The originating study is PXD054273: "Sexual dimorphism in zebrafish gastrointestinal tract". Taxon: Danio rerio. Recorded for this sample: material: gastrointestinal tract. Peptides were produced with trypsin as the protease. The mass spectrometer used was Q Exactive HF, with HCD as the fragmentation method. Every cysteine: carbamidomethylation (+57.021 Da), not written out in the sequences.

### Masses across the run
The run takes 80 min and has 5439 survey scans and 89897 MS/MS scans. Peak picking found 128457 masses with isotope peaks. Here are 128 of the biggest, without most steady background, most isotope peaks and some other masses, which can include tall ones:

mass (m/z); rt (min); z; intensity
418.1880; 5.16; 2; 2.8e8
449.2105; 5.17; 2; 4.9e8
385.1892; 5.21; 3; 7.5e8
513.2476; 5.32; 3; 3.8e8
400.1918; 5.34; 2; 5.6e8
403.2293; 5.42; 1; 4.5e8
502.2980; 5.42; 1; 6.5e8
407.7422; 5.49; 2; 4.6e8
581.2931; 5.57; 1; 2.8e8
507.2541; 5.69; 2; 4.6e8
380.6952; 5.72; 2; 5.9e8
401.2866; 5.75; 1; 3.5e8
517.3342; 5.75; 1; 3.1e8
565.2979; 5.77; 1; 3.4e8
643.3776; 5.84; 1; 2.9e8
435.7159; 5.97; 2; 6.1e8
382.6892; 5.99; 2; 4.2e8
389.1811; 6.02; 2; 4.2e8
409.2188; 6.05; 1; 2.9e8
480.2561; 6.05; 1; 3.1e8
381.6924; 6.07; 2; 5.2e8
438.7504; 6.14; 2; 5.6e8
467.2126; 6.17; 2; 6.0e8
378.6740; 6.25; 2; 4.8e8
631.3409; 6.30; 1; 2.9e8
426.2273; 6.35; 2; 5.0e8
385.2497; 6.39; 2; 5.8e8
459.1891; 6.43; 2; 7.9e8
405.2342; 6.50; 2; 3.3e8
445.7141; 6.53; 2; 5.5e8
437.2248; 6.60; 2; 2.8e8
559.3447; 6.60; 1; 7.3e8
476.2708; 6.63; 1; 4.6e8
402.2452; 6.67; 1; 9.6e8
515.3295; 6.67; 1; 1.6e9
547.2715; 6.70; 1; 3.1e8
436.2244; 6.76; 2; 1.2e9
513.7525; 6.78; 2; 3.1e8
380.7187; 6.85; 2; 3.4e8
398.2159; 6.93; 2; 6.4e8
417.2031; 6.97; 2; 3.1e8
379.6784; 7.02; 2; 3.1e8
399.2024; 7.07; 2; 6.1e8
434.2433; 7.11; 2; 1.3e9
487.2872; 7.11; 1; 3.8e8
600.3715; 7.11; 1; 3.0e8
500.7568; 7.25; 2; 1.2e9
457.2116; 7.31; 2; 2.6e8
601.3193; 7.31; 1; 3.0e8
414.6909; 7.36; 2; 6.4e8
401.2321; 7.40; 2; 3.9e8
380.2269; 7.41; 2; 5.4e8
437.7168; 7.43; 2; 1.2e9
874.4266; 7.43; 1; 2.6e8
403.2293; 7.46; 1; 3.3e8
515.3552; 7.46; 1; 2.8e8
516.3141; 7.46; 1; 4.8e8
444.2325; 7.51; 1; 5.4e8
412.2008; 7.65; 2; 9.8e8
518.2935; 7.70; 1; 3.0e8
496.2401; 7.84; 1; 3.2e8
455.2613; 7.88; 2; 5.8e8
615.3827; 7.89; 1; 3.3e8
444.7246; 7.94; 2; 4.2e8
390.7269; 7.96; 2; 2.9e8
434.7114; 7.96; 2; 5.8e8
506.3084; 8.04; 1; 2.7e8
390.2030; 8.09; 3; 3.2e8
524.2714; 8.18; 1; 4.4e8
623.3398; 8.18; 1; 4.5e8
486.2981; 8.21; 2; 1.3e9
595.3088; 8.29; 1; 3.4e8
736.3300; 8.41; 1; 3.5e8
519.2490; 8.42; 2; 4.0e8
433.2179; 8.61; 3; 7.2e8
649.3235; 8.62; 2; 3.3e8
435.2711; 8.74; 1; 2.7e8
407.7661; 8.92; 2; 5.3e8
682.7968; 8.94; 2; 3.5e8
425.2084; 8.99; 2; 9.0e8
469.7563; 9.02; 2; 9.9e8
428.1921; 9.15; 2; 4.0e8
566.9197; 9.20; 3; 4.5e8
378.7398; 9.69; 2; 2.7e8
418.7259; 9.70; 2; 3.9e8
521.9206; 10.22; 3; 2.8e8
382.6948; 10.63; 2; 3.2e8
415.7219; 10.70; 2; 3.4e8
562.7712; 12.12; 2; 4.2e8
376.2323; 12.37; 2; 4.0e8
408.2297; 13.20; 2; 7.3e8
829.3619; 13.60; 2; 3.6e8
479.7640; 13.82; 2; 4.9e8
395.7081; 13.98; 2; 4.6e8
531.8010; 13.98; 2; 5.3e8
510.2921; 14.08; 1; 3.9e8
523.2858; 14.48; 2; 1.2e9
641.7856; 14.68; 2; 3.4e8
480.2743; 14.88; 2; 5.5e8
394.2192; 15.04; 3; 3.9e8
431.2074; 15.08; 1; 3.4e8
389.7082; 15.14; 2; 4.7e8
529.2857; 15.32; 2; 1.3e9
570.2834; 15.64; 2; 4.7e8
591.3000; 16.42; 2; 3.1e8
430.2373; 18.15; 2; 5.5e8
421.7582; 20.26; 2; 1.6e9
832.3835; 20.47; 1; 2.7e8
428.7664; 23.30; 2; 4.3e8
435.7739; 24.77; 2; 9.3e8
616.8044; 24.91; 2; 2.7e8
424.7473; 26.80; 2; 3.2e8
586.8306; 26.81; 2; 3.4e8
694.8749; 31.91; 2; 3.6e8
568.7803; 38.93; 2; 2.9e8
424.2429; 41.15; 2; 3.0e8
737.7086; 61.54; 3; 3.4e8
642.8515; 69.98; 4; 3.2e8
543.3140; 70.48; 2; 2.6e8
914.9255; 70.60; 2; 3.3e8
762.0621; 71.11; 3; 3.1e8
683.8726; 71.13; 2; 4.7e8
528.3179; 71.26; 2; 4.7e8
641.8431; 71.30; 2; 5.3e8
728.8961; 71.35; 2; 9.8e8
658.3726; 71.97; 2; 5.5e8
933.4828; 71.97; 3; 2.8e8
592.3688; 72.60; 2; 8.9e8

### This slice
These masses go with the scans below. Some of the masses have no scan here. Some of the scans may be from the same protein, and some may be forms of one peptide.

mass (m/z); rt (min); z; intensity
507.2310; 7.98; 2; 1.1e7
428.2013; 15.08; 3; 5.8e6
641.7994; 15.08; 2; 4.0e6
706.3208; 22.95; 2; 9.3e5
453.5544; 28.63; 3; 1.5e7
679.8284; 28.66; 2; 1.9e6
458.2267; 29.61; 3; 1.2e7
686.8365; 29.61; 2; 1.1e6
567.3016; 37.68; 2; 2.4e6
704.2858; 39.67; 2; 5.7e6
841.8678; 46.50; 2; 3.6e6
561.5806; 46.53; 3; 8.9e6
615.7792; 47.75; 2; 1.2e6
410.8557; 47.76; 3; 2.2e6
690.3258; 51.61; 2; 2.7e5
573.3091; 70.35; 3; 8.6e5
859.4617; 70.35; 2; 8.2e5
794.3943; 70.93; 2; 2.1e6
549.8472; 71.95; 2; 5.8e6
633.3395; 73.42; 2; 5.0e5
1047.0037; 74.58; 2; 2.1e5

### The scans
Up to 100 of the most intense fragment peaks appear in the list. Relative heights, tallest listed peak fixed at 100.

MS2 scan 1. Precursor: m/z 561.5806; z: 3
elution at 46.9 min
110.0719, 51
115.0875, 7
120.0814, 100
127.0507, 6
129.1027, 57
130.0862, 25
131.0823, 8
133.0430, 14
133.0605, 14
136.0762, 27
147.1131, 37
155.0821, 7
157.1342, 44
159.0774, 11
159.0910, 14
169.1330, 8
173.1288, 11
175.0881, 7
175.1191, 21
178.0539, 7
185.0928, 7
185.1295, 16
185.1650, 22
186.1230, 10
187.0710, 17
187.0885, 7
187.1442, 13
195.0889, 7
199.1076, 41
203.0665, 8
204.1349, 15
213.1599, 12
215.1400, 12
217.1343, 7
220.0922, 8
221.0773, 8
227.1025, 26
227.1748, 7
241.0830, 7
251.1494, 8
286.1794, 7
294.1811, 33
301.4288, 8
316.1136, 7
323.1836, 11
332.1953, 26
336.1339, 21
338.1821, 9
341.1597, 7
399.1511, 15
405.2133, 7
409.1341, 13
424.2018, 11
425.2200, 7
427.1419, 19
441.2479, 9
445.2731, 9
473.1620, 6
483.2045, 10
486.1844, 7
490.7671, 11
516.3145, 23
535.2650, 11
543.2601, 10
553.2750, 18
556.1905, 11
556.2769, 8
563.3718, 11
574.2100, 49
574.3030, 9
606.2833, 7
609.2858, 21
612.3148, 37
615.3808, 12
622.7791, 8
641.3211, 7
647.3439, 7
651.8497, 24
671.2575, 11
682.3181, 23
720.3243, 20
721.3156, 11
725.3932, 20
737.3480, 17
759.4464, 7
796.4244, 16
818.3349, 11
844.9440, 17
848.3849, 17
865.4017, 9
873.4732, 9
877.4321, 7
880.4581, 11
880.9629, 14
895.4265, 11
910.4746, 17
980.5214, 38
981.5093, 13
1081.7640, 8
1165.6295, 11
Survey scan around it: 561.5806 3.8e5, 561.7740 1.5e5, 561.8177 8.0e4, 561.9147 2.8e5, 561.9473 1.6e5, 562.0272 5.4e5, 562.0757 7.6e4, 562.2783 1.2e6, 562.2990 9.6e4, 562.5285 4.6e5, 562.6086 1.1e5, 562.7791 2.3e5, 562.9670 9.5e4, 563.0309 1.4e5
Ranking:
  EHCFPFQQGEEFK	near certain, 99%
From: Galectin (lgals2b, A0AB32TSX7)
Annotated peaks: Imm-H = 110.0719; Imm-F = 120.0814; y1-H2O = 129.1027; y1-NH3 = 130.0862; Imm-C(cam) = 133.0430; y1 = 147.1131; y2 = 294.1811; internal GEE = 316.1136; b5(2+) = 336.1339; a3 = 399.1511; y3-H2O = 405.2133; b3-H2O = 409.1341; y7-H2O(2+) = 424.2018; b3 = 427.1419; b4-H2O = 556.1905; b4 = 574.2100; y5 = 609.2858; b5 = 671.2575; y6-NH3 = 720.3243; y6 = 737.3480; b6 = 818.3349; y7-NH3 = 848.3849; y7 = 865.4017

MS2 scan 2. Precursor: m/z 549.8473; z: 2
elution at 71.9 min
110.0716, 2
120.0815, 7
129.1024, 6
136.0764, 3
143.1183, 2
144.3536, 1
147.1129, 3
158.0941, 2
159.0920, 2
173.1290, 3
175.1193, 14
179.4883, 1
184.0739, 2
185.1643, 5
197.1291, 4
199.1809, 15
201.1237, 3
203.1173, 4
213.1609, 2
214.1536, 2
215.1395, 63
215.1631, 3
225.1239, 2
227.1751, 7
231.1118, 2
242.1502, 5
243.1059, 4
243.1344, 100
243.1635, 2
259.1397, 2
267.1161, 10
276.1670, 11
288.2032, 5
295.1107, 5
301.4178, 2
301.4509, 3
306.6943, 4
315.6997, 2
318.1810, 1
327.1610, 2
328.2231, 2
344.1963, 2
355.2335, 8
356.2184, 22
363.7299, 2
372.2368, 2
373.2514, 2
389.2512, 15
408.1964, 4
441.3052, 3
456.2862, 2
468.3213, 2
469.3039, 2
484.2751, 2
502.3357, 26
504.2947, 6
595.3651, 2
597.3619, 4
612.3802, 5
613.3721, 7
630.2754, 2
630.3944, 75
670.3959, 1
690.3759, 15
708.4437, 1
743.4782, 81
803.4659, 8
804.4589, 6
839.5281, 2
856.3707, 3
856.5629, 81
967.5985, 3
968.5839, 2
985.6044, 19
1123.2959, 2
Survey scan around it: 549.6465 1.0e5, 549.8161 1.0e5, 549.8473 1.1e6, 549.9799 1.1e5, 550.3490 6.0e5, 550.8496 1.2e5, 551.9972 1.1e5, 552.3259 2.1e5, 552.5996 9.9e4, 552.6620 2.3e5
Ranking:
  LEIIQILTR	near certain, 99%
From: Caspase 21 (casp21, E7F386)
Annotated peaks: y1-NH3 = 158.0941; y1 = 175.1193; internal II-CO = 199.1809; internal IQ-CO = 214.1536; a2 = 215.1395; b2-H2O = 225.1239; internal II = 227.1751; internal IQ = 242.1502; b2 = 243.1344; y2-NH3 = 259.1397; y2 = 276.1670; y5-H2O(2+) = 306.6943; y5(2+) = 315.6997; a3 = 328.2231; internal IIQ = 355.2335; b3 = 356.2184; y6-NH3(2+) = 363.7299; y3 = 389.2512; a4 = 441.3052; internal IIQI = 468.3213; b4 = 469.3039; internal EIIQ = 484.2751; y4 = 502.3357; b5 = 597.3619; y5-H2O = 612.3802; y5-NH3 = 613.3721; y5 = 630.3944; y6 = 743.4782; y7-NH3 = 839.5281; y7 = 856.5629; y8-H2O = 967.5985; y8-NH3 = 968.5839; y8 = 985.6044
Likely interfering peptide: M(ox)FLWMVVR (2+), giving b2 = 295.1107; b3 = 408.1964; y4 = 504.2947; y5 = 690.3759; y6 = 803.4659

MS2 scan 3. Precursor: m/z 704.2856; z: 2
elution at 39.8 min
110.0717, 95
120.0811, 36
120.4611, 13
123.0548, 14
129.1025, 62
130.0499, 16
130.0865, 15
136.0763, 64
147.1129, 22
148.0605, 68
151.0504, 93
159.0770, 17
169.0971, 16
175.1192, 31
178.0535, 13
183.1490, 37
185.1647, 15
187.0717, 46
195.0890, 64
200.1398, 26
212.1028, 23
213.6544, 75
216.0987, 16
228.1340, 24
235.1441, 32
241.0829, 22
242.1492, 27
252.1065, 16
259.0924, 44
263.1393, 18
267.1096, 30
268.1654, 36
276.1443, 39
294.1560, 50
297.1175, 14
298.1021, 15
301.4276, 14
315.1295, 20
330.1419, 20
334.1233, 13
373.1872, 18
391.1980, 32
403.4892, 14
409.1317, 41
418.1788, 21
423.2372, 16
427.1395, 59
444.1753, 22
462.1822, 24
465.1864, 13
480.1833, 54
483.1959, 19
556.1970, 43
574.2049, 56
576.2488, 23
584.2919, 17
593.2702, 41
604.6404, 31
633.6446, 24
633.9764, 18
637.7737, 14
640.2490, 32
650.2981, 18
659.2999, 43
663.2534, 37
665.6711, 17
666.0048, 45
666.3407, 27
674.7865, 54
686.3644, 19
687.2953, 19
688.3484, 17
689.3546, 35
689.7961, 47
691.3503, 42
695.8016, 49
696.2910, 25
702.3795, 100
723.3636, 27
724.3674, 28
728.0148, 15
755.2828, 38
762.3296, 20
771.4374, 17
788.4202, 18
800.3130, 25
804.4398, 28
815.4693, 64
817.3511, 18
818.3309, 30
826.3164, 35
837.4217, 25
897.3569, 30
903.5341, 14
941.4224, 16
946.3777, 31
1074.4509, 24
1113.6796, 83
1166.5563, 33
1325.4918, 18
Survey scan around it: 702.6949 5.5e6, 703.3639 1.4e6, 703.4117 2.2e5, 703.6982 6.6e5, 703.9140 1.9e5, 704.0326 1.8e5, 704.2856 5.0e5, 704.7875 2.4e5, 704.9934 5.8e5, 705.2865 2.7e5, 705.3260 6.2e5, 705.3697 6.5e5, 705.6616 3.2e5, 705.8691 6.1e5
Compared with scan 1, this peptide measures about 275.16 Da lighter. The peaks in common include scan 1's b3, b4 and b6. Moved by the same mass: scan 1's y5 to 334.1233 (y3 here), y6 to 462.1822 (y4 here).
Ranking:
  EHCFPFQQGEE	near certain, 99%
From: Galectin (lgals2b, A0AB32TSX7)
Annotated peaks: Imm-H = 110.0717; Imm-F = 120.0811; y1-H2O = 130.0499; y1 = 148.0605; y2-H2O = 259.0924; b2 = 267.1096; internal QGE-H2O = 297.1175; internal QGE = 315.1295; y3 = 334.1233; internal PFQ = 373.1872; b3-H2O = 409.1317; b3 = 427.1395; y4-H2O = 444.1753; y4 = 462.1822; b7-NH3(2+) = 465.1864; b4-H2O = 556.1970; b4 = 574.2049; b6-H2O = 800.3130; y7-NH3 = 817.3511; b6 = 818.3309; b7 = 946.3777; b8 = 1074.4509

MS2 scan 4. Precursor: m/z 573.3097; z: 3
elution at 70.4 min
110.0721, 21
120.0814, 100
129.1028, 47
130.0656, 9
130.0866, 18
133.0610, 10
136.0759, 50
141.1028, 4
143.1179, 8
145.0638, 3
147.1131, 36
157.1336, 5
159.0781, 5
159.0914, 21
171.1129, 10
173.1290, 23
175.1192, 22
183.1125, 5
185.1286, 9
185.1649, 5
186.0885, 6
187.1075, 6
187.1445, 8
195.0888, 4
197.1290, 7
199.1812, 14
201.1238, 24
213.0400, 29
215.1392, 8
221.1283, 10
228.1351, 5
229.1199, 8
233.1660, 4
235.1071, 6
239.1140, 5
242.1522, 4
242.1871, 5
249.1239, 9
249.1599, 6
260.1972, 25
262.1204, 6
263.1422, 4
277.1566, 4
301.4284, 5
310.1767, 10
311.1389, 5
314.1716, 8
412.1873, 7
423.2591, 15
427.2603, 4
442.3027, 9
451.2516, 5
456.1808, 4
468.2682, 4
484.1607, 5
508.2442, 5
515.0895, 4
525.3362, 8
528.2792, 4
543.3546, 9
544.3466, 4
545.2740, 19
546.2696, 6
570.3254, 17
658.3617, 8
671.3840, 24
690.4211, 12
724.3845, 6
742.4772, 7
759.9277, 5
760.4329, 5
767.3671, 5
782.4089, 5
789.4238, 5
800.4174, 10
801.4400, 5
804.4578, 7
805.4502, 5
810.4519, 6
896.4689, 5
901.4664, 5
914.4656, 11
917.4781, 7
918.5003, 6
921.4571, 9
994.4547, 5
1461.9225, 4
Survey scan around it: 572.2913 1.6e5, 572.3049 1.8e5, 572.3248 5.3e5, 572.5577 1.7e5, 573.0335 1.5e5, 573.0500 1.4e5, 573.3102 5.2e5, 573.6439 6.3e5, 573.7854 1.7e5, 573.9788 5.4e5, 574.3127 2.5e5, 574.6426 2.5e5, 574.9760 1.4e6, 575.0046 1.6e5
Ranking:
  KLSITFNNETFYIK	near certain, 99%
From: Galectin (lgals2b, A0AB32TSX7)
Annotated peaks: Imm-F = 120.0814; y1-H2O = 129.1028; y1-NH3 = 130.0866; Imm-Y = 136.0759; y1 = 147.1131; internal LS-CO = 173.1290; internal LS-H2O = 183.1125; internal IT-CO = 187.1445; internal IT-H2O = 197.1290; internal LS = 201.1238; internal IT = 215.1392; internal TF-CO = 221.1283; b2 = 242.1871; internal TF = 249.1239; y2 = 260.1972; internal FN = 262.1204; y4-NH3(2+) = 277.1566; internal FY = 311.1389; internal TFY = 412.1873; y3 = 423.2591; b4 = 442.3027; b5-H2O = 525.3362; b5 = 543.3546; y4 = 570.3254; y5 = 671.3840; b6 = 690.4211; y6-H2O = 782.4089; y6 = 800.4174; b7 = 804.4578; y7-H2O = 896.4689; b8-NH3 = 901.4664; y7 = 914.4656; b8 = 918.5003

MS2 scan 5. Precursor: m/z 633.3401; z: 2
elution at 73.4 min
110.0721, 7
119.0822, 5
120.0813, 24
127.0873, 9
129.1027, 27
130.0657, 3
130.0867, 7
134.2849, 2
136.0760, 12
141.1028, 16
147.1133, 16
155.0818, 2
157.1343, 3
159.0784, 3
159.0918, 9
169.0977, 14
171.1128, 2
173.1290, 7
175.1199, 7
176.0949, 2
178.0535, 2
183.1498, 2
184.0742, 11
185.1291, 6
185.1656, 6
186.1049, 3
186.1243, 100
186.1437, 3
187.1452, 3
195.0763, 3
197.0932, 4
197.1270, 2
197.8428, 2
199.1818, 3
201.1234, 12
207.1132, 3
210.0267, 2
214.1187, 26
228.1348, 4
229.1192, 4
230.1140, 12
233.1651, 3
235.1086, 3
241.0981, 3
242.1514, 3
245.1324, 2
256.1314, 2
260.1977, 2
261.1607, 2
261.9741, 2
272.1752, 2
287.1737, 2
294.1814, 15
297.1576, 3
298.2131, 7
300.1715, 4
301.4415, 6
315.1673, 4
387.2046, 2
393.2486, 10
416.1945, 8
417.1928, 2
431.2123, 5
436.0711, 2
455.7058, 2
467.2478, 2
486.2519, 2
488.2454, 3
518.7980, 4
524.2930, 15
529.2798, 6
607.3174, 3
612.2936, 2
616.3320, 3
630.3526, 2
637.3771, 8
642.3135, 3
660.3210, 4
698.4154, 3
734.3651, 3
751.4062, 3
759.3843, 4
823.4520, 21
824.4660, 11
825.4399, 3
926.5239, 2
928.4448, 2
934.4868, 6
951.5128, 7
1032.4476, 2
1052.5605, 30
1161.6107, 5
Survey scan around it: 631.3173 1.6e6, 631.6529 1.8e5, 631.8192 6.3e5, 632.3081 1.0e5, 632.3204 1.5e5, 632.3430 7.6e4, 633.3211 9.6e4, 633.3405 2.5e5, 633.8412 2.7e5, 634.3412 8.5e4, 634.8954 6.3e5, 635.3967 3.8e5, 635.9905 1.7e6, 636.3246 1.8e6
Ranking:
  VNTITTEFVNK	near certain, 99%
From: non-specific serine/threonine protein kinase (si:dkey-248f6.3, A0AB32TFD0)
Annotated peaks: Imm-F = 120.0813; y1-H2O = 129.1027; y1-NH3 = 130.0867; y1 = 147.1133; a2 = 186.1243; b2-NH3 = 197.0932; b2 = 214.1187; y2 = 261.1607; a3 = 287.1737; b3-H2O = 297.1576; b3 = 315.1673; y8-H2O(2+) = 467.2478; b6 = 630.3526; b7 = 759.3843; y8-NH3 = 934.4868; y8 = 951.5128; y9 = 1052.5605

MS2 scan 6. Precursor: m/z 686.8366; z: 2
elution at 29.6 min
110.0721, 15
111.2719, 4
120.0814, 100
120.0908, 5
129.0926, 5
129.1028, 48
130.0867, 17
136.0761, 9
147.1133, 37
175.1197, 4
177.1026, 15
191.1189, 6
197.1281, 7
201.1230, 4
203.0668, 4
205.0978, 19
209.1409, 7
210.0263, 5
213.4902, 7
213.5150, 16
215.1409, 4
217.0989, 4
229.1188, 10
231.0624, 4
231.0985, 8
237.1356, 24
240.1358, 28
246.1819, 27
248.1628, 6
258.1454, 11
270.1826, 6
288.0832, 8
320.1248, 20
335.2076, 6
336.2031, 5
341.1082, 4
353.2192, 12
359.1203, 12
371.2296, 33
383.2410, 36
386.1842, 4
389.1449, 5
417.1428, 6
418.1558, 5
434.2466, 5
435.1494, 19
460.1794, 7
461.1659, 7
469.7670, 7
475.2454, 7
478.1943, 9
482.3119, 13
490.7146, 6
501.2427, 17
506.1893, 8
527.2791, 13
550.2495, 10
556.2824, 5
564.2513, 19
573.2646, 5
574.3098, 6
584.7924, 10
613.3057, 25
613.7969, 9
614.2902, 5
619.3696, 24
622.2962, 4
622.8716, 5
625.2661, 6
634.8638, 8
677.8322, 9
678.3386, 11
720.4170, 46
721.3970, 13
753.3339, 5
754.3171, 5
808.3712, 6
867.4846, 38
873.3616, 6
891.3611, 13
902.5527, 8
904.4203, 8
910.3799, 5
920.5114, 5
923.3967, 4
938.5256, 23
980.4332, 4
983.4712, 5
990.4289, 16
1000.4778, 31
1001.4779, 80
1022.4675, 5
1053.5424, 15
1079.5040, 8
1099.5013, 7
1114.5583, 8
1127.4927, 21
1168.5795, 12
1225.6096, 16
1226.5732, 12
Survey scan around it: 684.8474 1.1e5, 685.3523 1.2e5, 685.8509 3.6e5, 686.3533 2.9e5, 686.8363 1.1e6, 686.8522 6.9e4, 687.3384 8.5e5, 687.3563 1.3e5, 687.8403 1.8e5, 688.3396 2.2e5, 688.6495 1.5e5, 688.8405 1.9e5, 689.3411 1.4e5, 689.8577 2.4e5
Ranking:
  FGDDAFTHVHVK	near certain, 99%
From: a variant or close relative of Galectin (lgals2b, A0AB32TSX7)
Annotated peaks: Imm-H = 110.0721; Imm-F = 120.0814; y1-H2O = 129.1028; y1-NH3 = 130.0867; y1 = 147.1133; a2 = 177.1026; internal DD-CO = 203.0668; b2 = 205.0978; internal HV-CO = 209.1409; internal DD = 231.0624; internal HV = 237.1356; y2 = 246.1819; internal GDD = 288.0832; b3 = 320.1248; internal VHV = 336.2031; internal GDDA = 359.1203; y3 = 383.2410; internal FTH = 386.1842; b4-H2O = 417.1428; y7(2+) = 434.2466; b4 = 435.1494; y8(2+) = 469.7670; internal THVH = 475.2454; a5 = 478.1943; y4 = 482.3119; b5 = 506.1893; y9(2+) = 527.2791; b10(2+) = 564.2513; y10(2+) = 584.7924; y11(2+) = 613.3057; y5 = 619.3696; p-H2O(2+) = 677.8322; p-H2O(2+) isotope = 678.3386; y6 = 720.4170; y7 = 867.4846; b8-H2O = 873.3616; b8 = 891.3611; y8-H2O = 920.5114; y8 = 938.5256; b9 = 990.4289; y9 = 1053.5424; a10 = 1099.5013; b10 = 1127.4927; y10 = 1168.5795; y11 = 1225.6096; b11 = 1226.5732

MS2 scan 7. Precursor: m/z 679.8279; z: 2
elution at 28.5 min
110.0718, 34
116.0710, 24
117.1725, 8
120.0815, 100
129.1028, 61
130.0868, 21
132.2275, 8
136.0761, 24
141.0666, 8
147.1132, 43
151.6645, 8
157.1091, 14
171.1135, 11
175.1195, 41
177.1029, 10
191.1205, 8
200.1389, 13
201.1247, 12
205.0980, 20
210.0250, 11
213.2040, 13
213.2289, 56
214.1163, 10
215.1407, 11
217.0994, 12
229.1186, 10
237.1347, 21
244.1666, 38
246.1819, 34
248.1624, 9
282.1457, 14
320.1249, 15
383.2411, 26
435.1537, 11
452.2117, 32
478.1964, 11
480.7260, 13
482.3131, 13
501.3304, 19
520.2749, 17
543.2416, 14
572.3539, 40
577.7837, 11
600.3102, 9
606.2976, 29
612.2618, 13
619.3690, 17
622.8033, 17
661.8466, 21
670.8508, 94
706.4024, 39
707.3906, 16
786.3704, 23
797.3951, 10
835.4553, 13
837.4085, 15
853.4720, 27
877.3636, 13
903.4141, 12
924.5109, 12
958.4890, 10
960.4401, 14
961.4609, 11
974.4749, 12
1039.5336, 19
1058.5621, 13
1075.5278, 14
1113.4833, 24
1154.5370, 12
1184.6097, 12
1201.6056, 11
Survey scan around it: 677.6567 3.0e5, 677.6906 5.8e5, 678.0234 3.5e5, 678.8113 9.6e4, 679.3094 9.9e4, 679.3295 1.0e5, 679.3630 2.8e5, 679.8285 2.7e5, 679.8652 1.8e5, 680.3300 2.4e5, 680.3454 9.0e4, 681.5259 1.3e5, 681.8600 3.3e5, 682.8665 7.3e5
Ranking:
  FGDDAFSHVHVK	near certain, 99%
From: Galectin (lgals2b, A0AB32TSX7)
Annotated peaks: Imm-H = 110.0718; Imm-F = 120.0815; y1-H2O = 129.1028; y1-NH3 = 130.0868; y1 = 147.1132; a2 = 177.1029; b2 = 205.0980; y2 = 246.1819; b3 = 320.1249; y3 = 383.2411; b4 = 435.1537; y4 = 482.3131; y9(2+) = 520.2749; y10(2+) = 577.7837; y11(2+) = 606.2976; y5 = 619.3690; y6 = 706.4024; y7-H2O = 835.4553; y7 = 853.4720; b8 = 877.3636; y8 = 924.5109; y9 = 1039.5336; b10 = 1113.4833

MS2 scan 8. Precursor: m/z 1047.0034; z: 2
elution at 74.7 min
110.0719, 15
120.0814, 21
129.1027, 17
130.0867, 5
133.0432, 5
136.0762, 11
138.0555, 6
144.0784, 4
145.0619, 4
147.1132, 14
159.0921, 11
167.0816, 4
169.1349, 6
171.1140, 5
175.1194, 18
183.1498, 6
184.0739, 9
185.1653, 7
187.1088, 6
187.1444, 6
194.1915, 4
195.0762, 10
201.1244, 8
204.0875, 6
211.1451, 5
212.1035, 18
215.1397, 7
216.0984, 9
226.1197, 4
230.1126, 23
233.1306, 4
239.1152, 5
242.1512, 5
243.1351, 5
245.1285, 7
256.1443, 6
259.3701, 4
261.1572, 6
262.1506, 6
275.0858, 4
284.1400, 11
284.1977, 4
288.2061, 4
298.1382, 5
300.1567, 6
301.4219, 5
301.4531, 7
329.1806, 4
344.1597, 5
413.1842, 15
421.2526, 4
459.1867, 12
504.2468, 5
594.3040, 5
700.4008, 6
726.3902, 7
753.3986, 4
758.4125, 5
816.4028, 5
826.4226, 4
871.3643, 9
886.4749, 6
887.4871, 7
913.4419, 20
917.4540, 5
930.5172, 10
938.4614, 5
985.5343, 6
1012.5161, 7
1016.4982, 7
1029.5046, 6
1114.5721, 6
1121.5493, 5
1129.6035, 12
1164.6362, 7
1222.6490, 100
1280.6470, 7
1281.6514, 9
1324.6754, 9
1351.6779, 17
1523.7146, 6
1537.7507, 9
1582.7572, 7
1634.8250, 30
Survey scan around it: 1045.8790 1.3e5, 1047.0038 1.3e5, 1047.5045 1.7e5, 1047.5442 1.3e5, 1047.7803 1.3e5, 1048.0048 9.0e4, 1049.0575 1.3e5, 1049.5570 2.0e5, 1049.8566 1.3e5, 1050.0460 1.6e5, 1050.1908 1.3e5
Ranking:
  TQNDPWEPLVSFEEFVR	near certain, 99%
From: Amine oxidase (aoc1, A0JMP5)
Annotated peaks: Imm-F = 120.0814; Imm-W = 159.0921; y1 = 175.1194; internal PL-CO = 183.1498; internal VS = 187.1088; internal PL = 211.1451; b2-H2O = 212.1035; b2 = 230.1126; internal PW-CO = 256.1443; internal PW = 284.1400; b3 = 344.1597; internal PWE = 413.1842; y3 = 421.2526; b4 = 459.1867; y6 = 826.4226; b7 = 871.3643; y7 = 913.4419; y8 = 1012.5161; y10 = 1222.6490; y11 = 1351.6779; y12 = 1537.7507; y13 = 1634.8250

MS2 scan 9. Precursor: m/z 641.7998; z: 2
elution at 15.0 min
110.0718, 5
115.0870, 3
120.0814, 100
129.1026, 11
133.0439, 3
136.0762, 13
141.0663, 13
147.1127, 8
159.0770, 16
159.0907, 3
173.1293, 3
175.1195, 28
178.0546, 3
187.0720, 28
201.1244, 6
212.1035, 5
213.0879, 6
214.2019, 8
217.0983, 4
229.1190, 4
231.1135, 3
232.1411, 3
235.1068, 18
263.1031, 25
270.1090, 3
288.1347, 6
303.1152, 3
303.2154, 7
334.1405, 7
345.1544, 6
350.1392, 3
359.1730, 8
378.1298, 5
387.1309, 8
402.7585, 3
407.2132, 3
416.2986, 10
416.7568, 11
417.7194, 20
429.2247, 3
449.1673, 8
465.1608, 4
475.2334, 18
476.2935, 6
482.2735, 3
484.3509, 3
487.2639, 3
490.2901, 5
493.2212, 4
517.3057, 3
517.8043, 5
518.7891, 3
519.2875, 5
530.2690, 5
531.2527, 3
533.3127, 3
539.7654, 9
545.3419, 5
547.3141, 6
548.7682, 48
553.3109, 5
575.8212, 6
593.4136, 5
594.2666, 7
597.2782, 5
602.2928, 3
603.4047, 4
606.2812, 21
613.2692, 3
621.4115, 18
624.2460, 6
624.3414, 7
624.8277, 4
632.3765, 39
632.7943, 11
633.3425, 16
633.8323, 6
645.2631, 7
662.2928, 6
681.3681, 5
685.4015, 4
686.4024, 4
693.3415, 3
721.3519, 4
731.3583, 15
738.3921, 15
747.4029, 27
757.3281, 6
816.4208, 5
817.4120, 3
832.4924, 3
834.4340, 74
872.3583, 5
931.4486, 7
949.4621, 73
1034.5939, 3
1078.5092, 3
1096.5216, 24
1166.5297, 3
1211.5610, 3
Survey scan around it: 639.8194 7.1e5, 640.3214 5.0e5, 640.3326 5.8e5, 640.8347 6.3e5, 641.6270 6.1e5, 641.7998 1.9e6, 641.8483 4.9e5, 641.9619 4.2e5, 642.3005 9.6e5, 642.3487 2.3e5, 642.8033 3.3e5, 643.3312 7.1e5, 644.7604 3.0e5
Ranking:
  ADFDSPEFNIK	near certain, 99%
From: Uncharacterized protein si:ch211-69b7.6 isoform X1 (si:ch211-69b7.6, A0ACD6B829)
Annotated peaks: Imm-F = 120.0814; y1-H2O = 129.1026; y1 = 147.1127; a2 = 159.0770; b2 = 187.0720; internal DF-CO = 235.1068; internal DF = 263.1031; b3 = 334.1405; internal DFD = 378.1298; y7(2+) = 417.7194; b4 = 449.1673; internal DFDS = 465.1608; y8(2+) = 475.2334; y9-H2O(2+) = 539.7654; y9(2+) = 548.7682; y10-H2O(2+) = 597.2782; y10(2+) = 606.2812; p-H2O(2+) = 632.7943; y6 = 747.4029; y7-H2O = 816.4208; y7-NH3 = 817.4120; y7 = 834.4340; y8-H2O = 931.4486; y8 = 949.4621; y9-H2O = 1078.5092; y9 = 1096.5216; y10 = 1211.5610

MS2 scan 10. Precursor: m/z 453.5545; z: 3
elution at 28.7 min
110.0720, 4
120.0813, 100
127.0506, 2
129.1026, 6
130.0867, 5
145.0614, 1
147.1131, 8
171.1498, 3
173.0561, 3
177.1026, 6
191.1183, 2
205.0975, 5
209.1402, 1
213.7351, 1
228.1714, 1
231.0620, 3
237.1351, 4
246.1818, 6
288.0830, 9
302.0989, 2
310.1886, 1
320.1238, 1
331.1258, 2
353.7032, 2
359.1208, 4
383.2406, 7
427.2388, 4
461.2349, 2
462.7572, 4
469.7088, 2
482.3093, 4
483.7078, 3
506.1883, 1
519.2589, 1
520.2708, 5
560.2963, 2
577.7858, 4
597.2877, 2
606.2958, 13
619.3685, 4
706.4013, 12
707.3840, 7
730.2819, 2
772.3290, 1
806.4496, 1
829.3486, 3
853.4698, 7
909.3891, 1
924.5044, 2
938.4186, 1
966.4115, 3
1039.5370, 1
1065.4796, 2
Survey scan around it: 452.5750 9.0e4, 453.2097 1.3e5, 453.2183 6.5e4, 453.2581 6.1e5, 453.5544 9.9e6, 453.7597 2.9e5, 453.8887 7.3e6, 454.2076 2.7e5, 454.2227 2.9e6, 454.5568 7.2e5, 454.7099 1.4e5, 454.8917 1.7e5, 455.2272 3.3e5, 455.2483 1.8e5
The same neutral mass as scan 7, at another charge and at about the same time. Shared peaks include scan 7's y5, y6, y7, y8, y9, y9(2+), y10(2+) and y11(2+).
Ranking:
  FGDDAFSHVHVK	near certain, 99%
From: Galectin (lgals2b, A0AB32TSX7)
Annotated peaks: Imm-H = 110.0720; Imm-F = 120.0813; y1-H2O = 129.1026; y1-NH3 = 130.0867; internal GD-CO = 145.0614; y1 = 147.1131; internal GD = 173.0561; a2 = 177.1026; b2 = 205.0975; internal HV-CO = 209.1402; y2-H2O = 228.1714; internal DD = 231.0620; internal HV = 237.1351; y2 = 246.1818; internal GDD = 288.0830; internal DDA = 302.0989; y5(2+) = 310.1886; b3 = 320.1238; y6(2+) = 353.7032; internal GDDA = 359.1208; y3 = 383.2406; y7(2+) = 427.2388; y8(2+) = 462.7572; y4 = 482.3093; b5 = 506.1883; y9(2+) = 520.2708; y10(2+) = 577.7858; y11-H2O(2+) = 597.2877; y11(2+) = 606.2958; y5 = 619.3685; y6 = 706.4013; y7 = 853.4698; y8 = 924.5044; y9 = 1039.5370

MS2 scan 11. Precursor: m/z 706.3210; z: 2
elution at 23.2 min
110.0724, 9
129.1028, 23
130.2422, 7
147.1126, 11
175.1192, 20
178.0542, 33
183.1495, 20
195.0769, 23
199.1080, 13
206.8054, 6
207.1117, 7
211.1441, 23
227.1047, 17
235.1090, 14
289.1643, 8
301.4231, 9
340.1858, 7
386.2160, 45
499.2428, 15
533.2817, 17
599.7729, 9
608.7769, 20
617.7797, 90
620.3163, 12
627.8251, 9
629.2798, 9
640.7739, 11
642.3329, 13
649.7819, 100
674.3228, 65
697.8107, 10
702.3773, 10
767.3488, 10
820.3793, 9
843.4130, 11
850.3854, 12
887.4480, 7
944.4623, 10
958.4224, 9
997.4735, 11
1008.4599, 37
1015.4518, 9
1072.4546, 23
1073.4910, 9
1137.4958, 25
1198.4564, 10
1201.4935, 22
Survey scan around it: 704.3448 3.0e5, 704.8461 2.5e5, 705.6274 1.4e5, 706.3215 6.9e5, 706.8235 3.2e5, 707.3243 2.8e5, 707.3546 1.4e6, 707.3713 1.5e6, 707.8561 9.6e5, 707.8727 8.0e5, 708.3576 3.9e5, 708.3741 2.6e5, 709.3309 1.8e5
Ranking:
  LPEGTM(ox)M(ox)SFPNR	near certain, 99%
From: Galectin (lgals2b, A0AB32TSX7)
Annotated peaks: y1 = 175.1192; a2 = 183.1495; b2 = 211.1441; y2 = 289.1643; b3 = 340.1858; y3 = 386.2160; y4 = 533.2817; y11-CH4SO(2+) = 617.7797; y5 = 620.3163; y11-H2O(2+) = 640.7739; y11(2+) = 649.7819; p-CH4SO(2+) = 674.3228; p-NH3(2+) = 697.8107; y6 = 767.3488; y7-CH4SO = 850.3854; y9-CH4SO = 1008.4599; y8 = 1015.4518; y9 = 1072.4546; y10-CH4SO = 1137.4958; y10 = 1201.4935

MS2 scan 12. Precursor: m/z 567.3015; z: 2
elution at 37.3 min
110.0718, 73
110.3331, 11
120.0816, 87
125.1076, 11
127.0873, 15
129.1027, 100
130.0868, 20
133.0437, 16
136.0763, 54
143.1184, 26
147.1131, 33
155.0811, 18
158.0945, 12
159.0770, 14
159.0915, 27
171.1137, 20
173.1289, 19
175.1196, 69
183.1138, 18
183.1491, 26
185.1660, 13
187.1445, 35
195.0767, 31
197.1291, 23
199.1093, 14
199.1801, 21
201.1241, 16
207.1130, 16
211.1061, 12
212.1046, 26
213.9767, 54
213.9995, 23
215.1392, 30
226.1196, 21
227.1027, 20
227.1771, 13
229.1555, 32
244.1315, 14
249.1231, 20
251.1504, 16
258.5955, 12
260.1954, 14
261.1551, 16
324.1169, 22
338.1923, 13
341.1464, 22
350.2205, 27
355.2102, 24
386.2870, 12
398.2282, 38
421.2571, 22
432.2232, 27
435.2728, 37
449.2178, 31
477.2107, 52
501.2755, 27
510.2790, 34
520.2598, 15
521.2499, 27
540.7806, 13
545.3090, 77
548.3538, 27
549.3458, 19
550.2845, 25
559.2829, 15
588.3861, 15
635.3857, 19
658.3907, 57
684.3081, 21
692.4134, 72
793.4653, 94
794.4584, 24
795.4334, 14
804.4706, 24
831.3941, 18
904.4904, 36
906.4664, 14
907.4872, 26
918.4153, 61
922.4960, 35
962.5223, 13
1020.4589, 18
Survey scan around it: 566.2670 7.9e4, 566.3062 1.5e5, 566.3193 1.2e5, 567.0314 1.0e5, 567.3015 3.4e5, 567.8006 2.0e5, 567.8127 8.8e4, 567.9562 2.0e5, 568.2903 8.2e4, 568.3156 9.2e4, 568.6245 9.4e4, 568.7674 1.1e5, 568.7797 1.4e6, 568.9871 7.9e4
Ranking:
  NPETGSIFIR	near certain, 99%
From: Caspase 21 (casp21, E7F386)
Annotated peaks: Imm-F = 120.0816; y1-NH3 = 158.0945; y1 = 175.1196; b2-NH3 = 195.0767; b2 = 212.1046; b3-NH3 = 324.1169; y6-NH3(2+) = 338.1923; b3 = 341.1464; y3 = 435.2728; y9-H2O(2+) = 501.2755; y9(2+) = 510.2790; y4 = 548.3538; y5 = 635.3857; y6 = 692.4134; y7 = 793.4653; y8-H2O = 904.4904; y8 = 922.4960

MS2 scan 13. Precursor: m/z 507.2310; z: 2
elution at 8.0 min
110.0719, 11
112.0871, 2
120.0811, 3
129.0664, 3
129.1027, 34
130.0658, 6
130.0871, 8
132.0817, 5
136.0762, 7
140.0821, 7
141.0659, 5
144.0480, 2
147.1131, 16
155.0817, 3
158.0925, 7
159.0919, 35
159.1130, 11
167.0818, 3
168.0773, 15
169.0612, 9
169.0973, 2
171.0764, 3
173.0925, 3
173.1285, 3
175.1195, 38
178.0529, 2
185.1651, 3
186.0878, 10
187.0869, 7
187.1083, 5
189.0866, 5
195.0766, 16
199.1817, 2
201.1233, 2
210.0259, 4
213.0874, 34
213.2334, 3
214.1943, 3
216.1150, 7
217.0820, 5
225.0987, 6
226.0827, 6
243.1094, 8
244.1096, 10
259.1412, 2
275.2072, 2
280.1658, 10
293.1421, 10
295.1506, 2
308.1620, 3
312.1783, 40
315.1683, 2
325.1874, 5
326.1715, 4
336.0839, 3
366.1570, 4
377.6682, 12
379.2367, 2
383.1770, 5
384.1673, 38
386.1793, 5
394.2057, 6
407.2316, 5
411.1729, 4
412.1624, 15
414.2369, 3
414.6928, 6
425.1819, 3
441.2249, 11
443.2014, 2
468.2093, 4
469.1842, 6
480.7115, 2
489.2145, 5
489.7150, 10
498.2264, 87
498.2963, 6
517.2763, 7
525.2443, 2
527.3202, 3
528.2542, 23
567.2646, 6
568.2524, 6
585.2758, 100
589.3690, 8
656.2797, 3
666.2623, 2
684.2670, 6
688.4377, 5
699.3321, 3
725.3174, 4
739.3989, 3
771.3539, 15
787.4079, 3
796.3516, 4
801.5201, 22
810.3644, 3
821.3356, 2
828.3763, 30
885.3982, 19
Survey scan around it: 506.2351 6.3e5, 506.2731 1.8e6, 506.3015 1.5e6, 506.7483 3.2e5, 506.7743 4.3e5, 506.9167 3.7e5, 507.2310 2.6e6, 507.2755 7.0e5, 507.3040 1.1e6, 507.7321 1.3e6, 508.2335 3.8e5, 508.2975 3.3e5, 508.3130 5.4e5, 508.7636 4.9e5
Ranking:
  QGGWGSEHR	near certain, 99%
From: Galectin (lgals2b, A0AB32TSX7)
Annotated peaks: Imm-H = 110.0719; Imm-R-NH3 = 112.0871; a2 = 158.0925; Imm-W = 159.0919; b2-H2O = 168.0773; b2-NH3 = 169.0612; y1 = 175.1195; b2 = 186.0878; internal SE-CO = 189.0866; internal GW-CO = 216.1150; internal SE = 217.0820; b3-H2O = 225.0987; b3-NH3 = 226.0827; b3 = 243.1094; internal GW = 244.1096; y5(2+) = 293.1421; y2-NH3 = 295.1506; y2 = 312.1783; y6-NH3(2+) = 377.6682; y6(2+) = 386.1793; b4-NH3 = 412.1624; y7(2+) = 414.6928; y3 = 441.2249; y8(2+) = 443.2014; b5-NH3 = 469.1842; p-H2O(2+) = 498.2264; y4 = 528.2542; y5-H2O = 567.2646; y5-NH3 = 568.2524; y5 = 585.2758; y6 = 771.3539; y7-H2O = 810.3644; b8-H2O = 821.3356; y7 = 828.3763; y8 = 885.3982

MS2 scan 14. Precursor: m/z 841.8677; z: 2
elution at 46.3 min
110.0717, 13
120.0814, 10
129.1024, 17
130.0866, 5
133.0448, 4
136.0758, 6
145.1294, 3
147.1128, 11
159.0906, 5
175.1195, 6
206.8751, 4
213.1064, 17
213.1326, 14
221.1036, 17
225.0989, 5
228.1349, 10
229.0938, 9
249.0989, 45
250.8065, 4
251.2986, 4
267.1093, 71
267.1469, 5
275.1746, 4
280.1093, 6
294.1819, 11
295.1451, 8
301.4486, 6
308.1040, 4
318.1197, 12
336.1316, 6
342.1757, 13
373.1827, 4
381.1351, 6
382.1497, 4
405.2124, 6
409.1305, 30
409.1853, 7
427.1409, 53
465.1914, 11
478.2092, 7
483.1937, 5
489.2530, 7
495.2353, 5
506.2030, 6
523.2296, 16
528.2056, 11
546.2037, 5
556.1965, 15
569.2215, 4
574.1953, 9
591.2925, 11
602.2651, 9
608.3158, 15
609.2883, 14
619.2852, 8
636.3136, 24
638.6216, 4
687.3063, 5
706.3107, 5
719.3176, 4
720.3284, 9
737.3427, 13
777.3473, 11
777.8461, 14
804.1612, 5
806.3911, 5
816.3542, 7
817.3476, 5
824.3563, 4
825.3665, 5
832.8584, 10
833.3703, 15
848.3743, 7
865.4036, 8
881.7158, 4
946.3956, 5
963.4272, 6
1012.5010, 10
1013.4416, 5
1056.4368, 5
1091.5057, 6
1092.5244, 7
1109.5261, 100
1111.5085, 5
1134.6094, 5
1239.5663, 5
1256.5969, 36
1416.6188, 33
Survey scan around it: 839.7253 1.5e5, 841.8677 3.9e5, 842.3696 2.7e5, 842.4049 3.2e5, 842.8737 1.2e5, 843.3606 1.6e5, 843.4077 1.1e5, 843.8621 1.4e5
The same neutral mass as scan 1, at another charge. Recurring here: scan 1's b3, y1, y2, y5, y6 and y7.
Ranking:
  EHCFPFQQGEEFK	near certain, 99%
From: Galectin (lgals2b, A0AB32TSX7)
Annotated peaks: Imm-H = 110.0717; Imm-F = 120.0814; y1-H2O = 129.1024; y1-NH3 = 130.0866; Imm-C(cam) = 133.0448; y1 = 147.1128; b2-H2O = 249.0989; b2 = 267.1093; internal CF-CO = 280.1093; y2 = 294.1819; internal CF = 308.1040; y3-H2O = 405.2124; b3-H2O = 409.1305; b3 = 427.1409; b4-H2O = 556.1965; y5 = 609.2883; internal PFQQGE = 687.3063; y6-NH3 = 720.3284; y6 = 737.3427; y12(2+) = 777.3473; y12(2+) isotope = 777.8461; p-H2O(2+) = 832.8584; y7-NH3 = 848.3743; y7 = 865.4036; b7 = 946.3956; b8-H2O = 1056.4368; y9 = 1109.5261; y10-NH3 = 1239.5663; y10 = 1256.5969; y11 = 1416.6188

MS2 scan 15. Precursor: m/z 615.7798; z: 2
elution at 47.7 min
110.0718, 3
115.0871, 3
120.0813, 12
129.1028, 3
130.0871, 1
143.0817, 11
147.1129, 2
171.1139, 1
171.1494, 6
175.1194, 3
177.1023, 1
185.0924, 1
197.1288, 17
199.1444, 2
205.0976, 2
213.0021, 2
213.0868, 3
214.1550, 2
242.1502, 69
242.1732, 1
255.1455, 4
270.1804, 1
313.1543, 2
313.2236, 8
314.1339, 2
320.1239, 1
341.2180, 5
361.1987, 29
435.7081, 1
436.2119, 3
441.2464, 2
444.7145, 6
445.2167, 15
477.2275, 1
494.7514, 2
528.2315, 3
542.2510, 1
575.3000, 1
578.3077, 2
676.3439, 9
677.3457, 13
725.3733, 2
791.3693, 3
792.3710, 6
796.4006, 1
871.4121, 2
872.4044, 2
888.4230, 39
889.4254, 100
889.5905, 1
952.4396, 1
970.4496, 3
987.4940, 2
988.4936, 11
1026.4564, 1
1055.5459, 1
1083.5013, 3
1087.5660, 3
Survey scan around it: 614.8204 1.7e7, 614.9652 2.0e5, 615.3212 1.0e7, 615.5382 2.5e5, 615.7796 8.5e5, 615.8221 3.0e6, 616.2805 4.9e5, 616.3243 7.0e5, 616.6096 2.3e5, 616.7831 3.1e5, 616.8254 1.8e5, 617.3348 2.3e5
Compared with scan 7, this peptide measures about 128.10 Da lighter. Recurring here: scan 7's b2 and b3. Moved by the same mass, divided by the ion's charge: that scan's y3 to 255.1455 (y2 here), y6 to 578.3077 (y5 here), y7 to 725.3733 (y6 here), y8 to 796.4006 (y7 here), y11(2+) to 542.2510 (y10(2+) here).
Ranking:
  FGDDAFSHVHV	very likely, 85%
From: Galectin (lgals2b, A0AB32TSX7)
Annotated peaks: Imm-H = 110.0718; Imm-F = 120.0813; a2 = 177.1023; b2 = 205.0976; y2 = 255.1455; b3 = 320.1239; y10(2+) = 542.2510; y5 = 578.3077; y6 = 725.3733; y7 = 796.4006; y9 = 1026.4564; y10 = 1083.5013

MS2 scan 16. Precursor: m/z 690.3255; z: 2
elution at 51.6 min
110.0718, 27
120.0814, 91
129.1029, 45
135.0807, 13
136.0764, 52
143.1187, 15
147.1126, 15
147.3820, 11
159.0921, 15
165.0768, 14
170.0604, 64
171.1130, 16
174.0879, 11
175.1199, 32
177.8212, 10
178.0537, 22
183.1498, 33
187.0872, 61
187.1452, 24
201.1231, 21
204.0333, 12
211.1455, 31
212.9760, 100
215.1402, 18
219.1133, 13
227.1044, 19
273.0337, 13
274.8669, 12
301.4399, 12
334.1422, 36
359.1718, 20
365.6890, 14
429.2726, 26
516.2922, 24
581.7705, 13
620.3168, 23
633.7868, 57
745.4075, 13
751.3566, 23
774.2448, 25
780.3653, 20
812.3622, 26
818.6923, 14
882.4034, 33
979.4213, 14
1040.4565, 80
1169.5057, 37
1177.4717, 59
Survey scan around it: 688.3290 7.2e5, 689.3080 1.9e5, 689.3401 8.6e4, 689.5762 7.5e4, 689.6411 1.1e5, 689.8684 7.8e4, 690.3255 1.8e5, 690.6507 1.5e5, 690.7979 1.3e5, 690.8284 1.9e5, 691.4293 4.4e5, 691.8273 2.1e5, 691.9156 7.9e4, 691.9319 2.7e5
Compared with scan 11, this peptide measures about 31.99 Da lighter. Shared peaks include that scan's b2, y1 and y5. Shifted by that mass, divided by the ion's charge: scan 11's y9 to 1040.4565, y10 to 1169.5057, y11(2+) to 633.7868.
Ranking:
  LPEGTMMSFPNR	near certain, 99%
From: Galectin (lgals2b, A0AB32TSX7)
Annotated peaks: Imm-F = 120.0814; y1 = 175.1199; a2 = 183.1498; b2 = 211.1455; internal FPN = 359.1718; y5 = 620.3168; y11(2+) = 633.7868; y6 = 751.3566; y7 = 882.4034; y9 = 1040.4565; y10 = 1169.5057

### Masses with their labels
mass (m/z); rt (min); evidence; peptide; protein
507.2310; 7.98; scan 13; QGGWGSEHR; lgals2b
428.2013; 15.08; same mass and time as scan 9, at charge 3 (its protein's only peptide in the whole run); ADFDSPEFNIK; si:ch211-69b7.6 (rests on one peptide)
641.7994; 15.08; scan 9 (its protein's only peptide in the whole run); ADFDSPEFNIK; si:ch211-69b7.6 (rests on one peptide)
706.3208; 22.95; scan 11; LPEGTM(ox)M(ox)SFPNR; lgals2b
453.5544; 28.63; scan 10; FGDDAFSHVHVK; lgals2b
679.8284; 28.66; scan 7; FGDDAFSHVHVK; lgals2b
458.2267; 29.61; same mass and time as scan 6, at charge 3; FGDDAFTHVHVK; a variant or close relative of lgals2b
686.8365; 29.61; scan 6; FGDDAFTHVHVK; a variant or close relative of lgals2b
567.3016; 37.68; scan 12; NPETGSIFIR; casp21
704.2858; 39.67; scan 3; EHCFPFQQGEE; lgals2b
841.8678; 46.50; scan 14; EHCFPFQQGEEFK; lgals2b
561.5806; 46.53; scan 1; EHCFPFQQGEEFK; lgals2b
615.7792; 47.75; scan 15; FGDDAFSHVHV; lgals2b
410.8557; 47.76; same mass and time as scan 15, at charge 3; FGDDAFSHVHV; lgals2b
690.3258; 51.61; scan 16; LPEGTMMSFPNR; lgals2b
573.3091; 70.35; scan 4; KLSITFNNETFYIK; lgals2b
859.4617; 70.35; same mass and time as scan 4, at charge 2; KLSITFNNETFYIK; lgals2b
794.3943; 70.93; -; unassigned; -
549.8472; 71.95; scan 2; LEIIQILTR; casp21
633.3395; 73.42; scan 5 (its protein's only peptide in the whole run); VNTITTEFVNK; si:dkey-248f6.3 (rests on one peptide)
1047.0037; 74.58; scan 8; TQNDPWEPLVSFEEFVR; aoc1

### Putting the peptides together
- Scans 1, 3, 4, 6, 7, 10, 11, 13, 14, 15 and 16: 8 peptides of Galectin (lgals2b, A0AB32TSX7) or of its close relatives.
- Scans 2 and 12: 2 peptides of Caspase 21 (casp21, E7F386). These scans cover residues 192-201 and 212-220 of its 266 residues.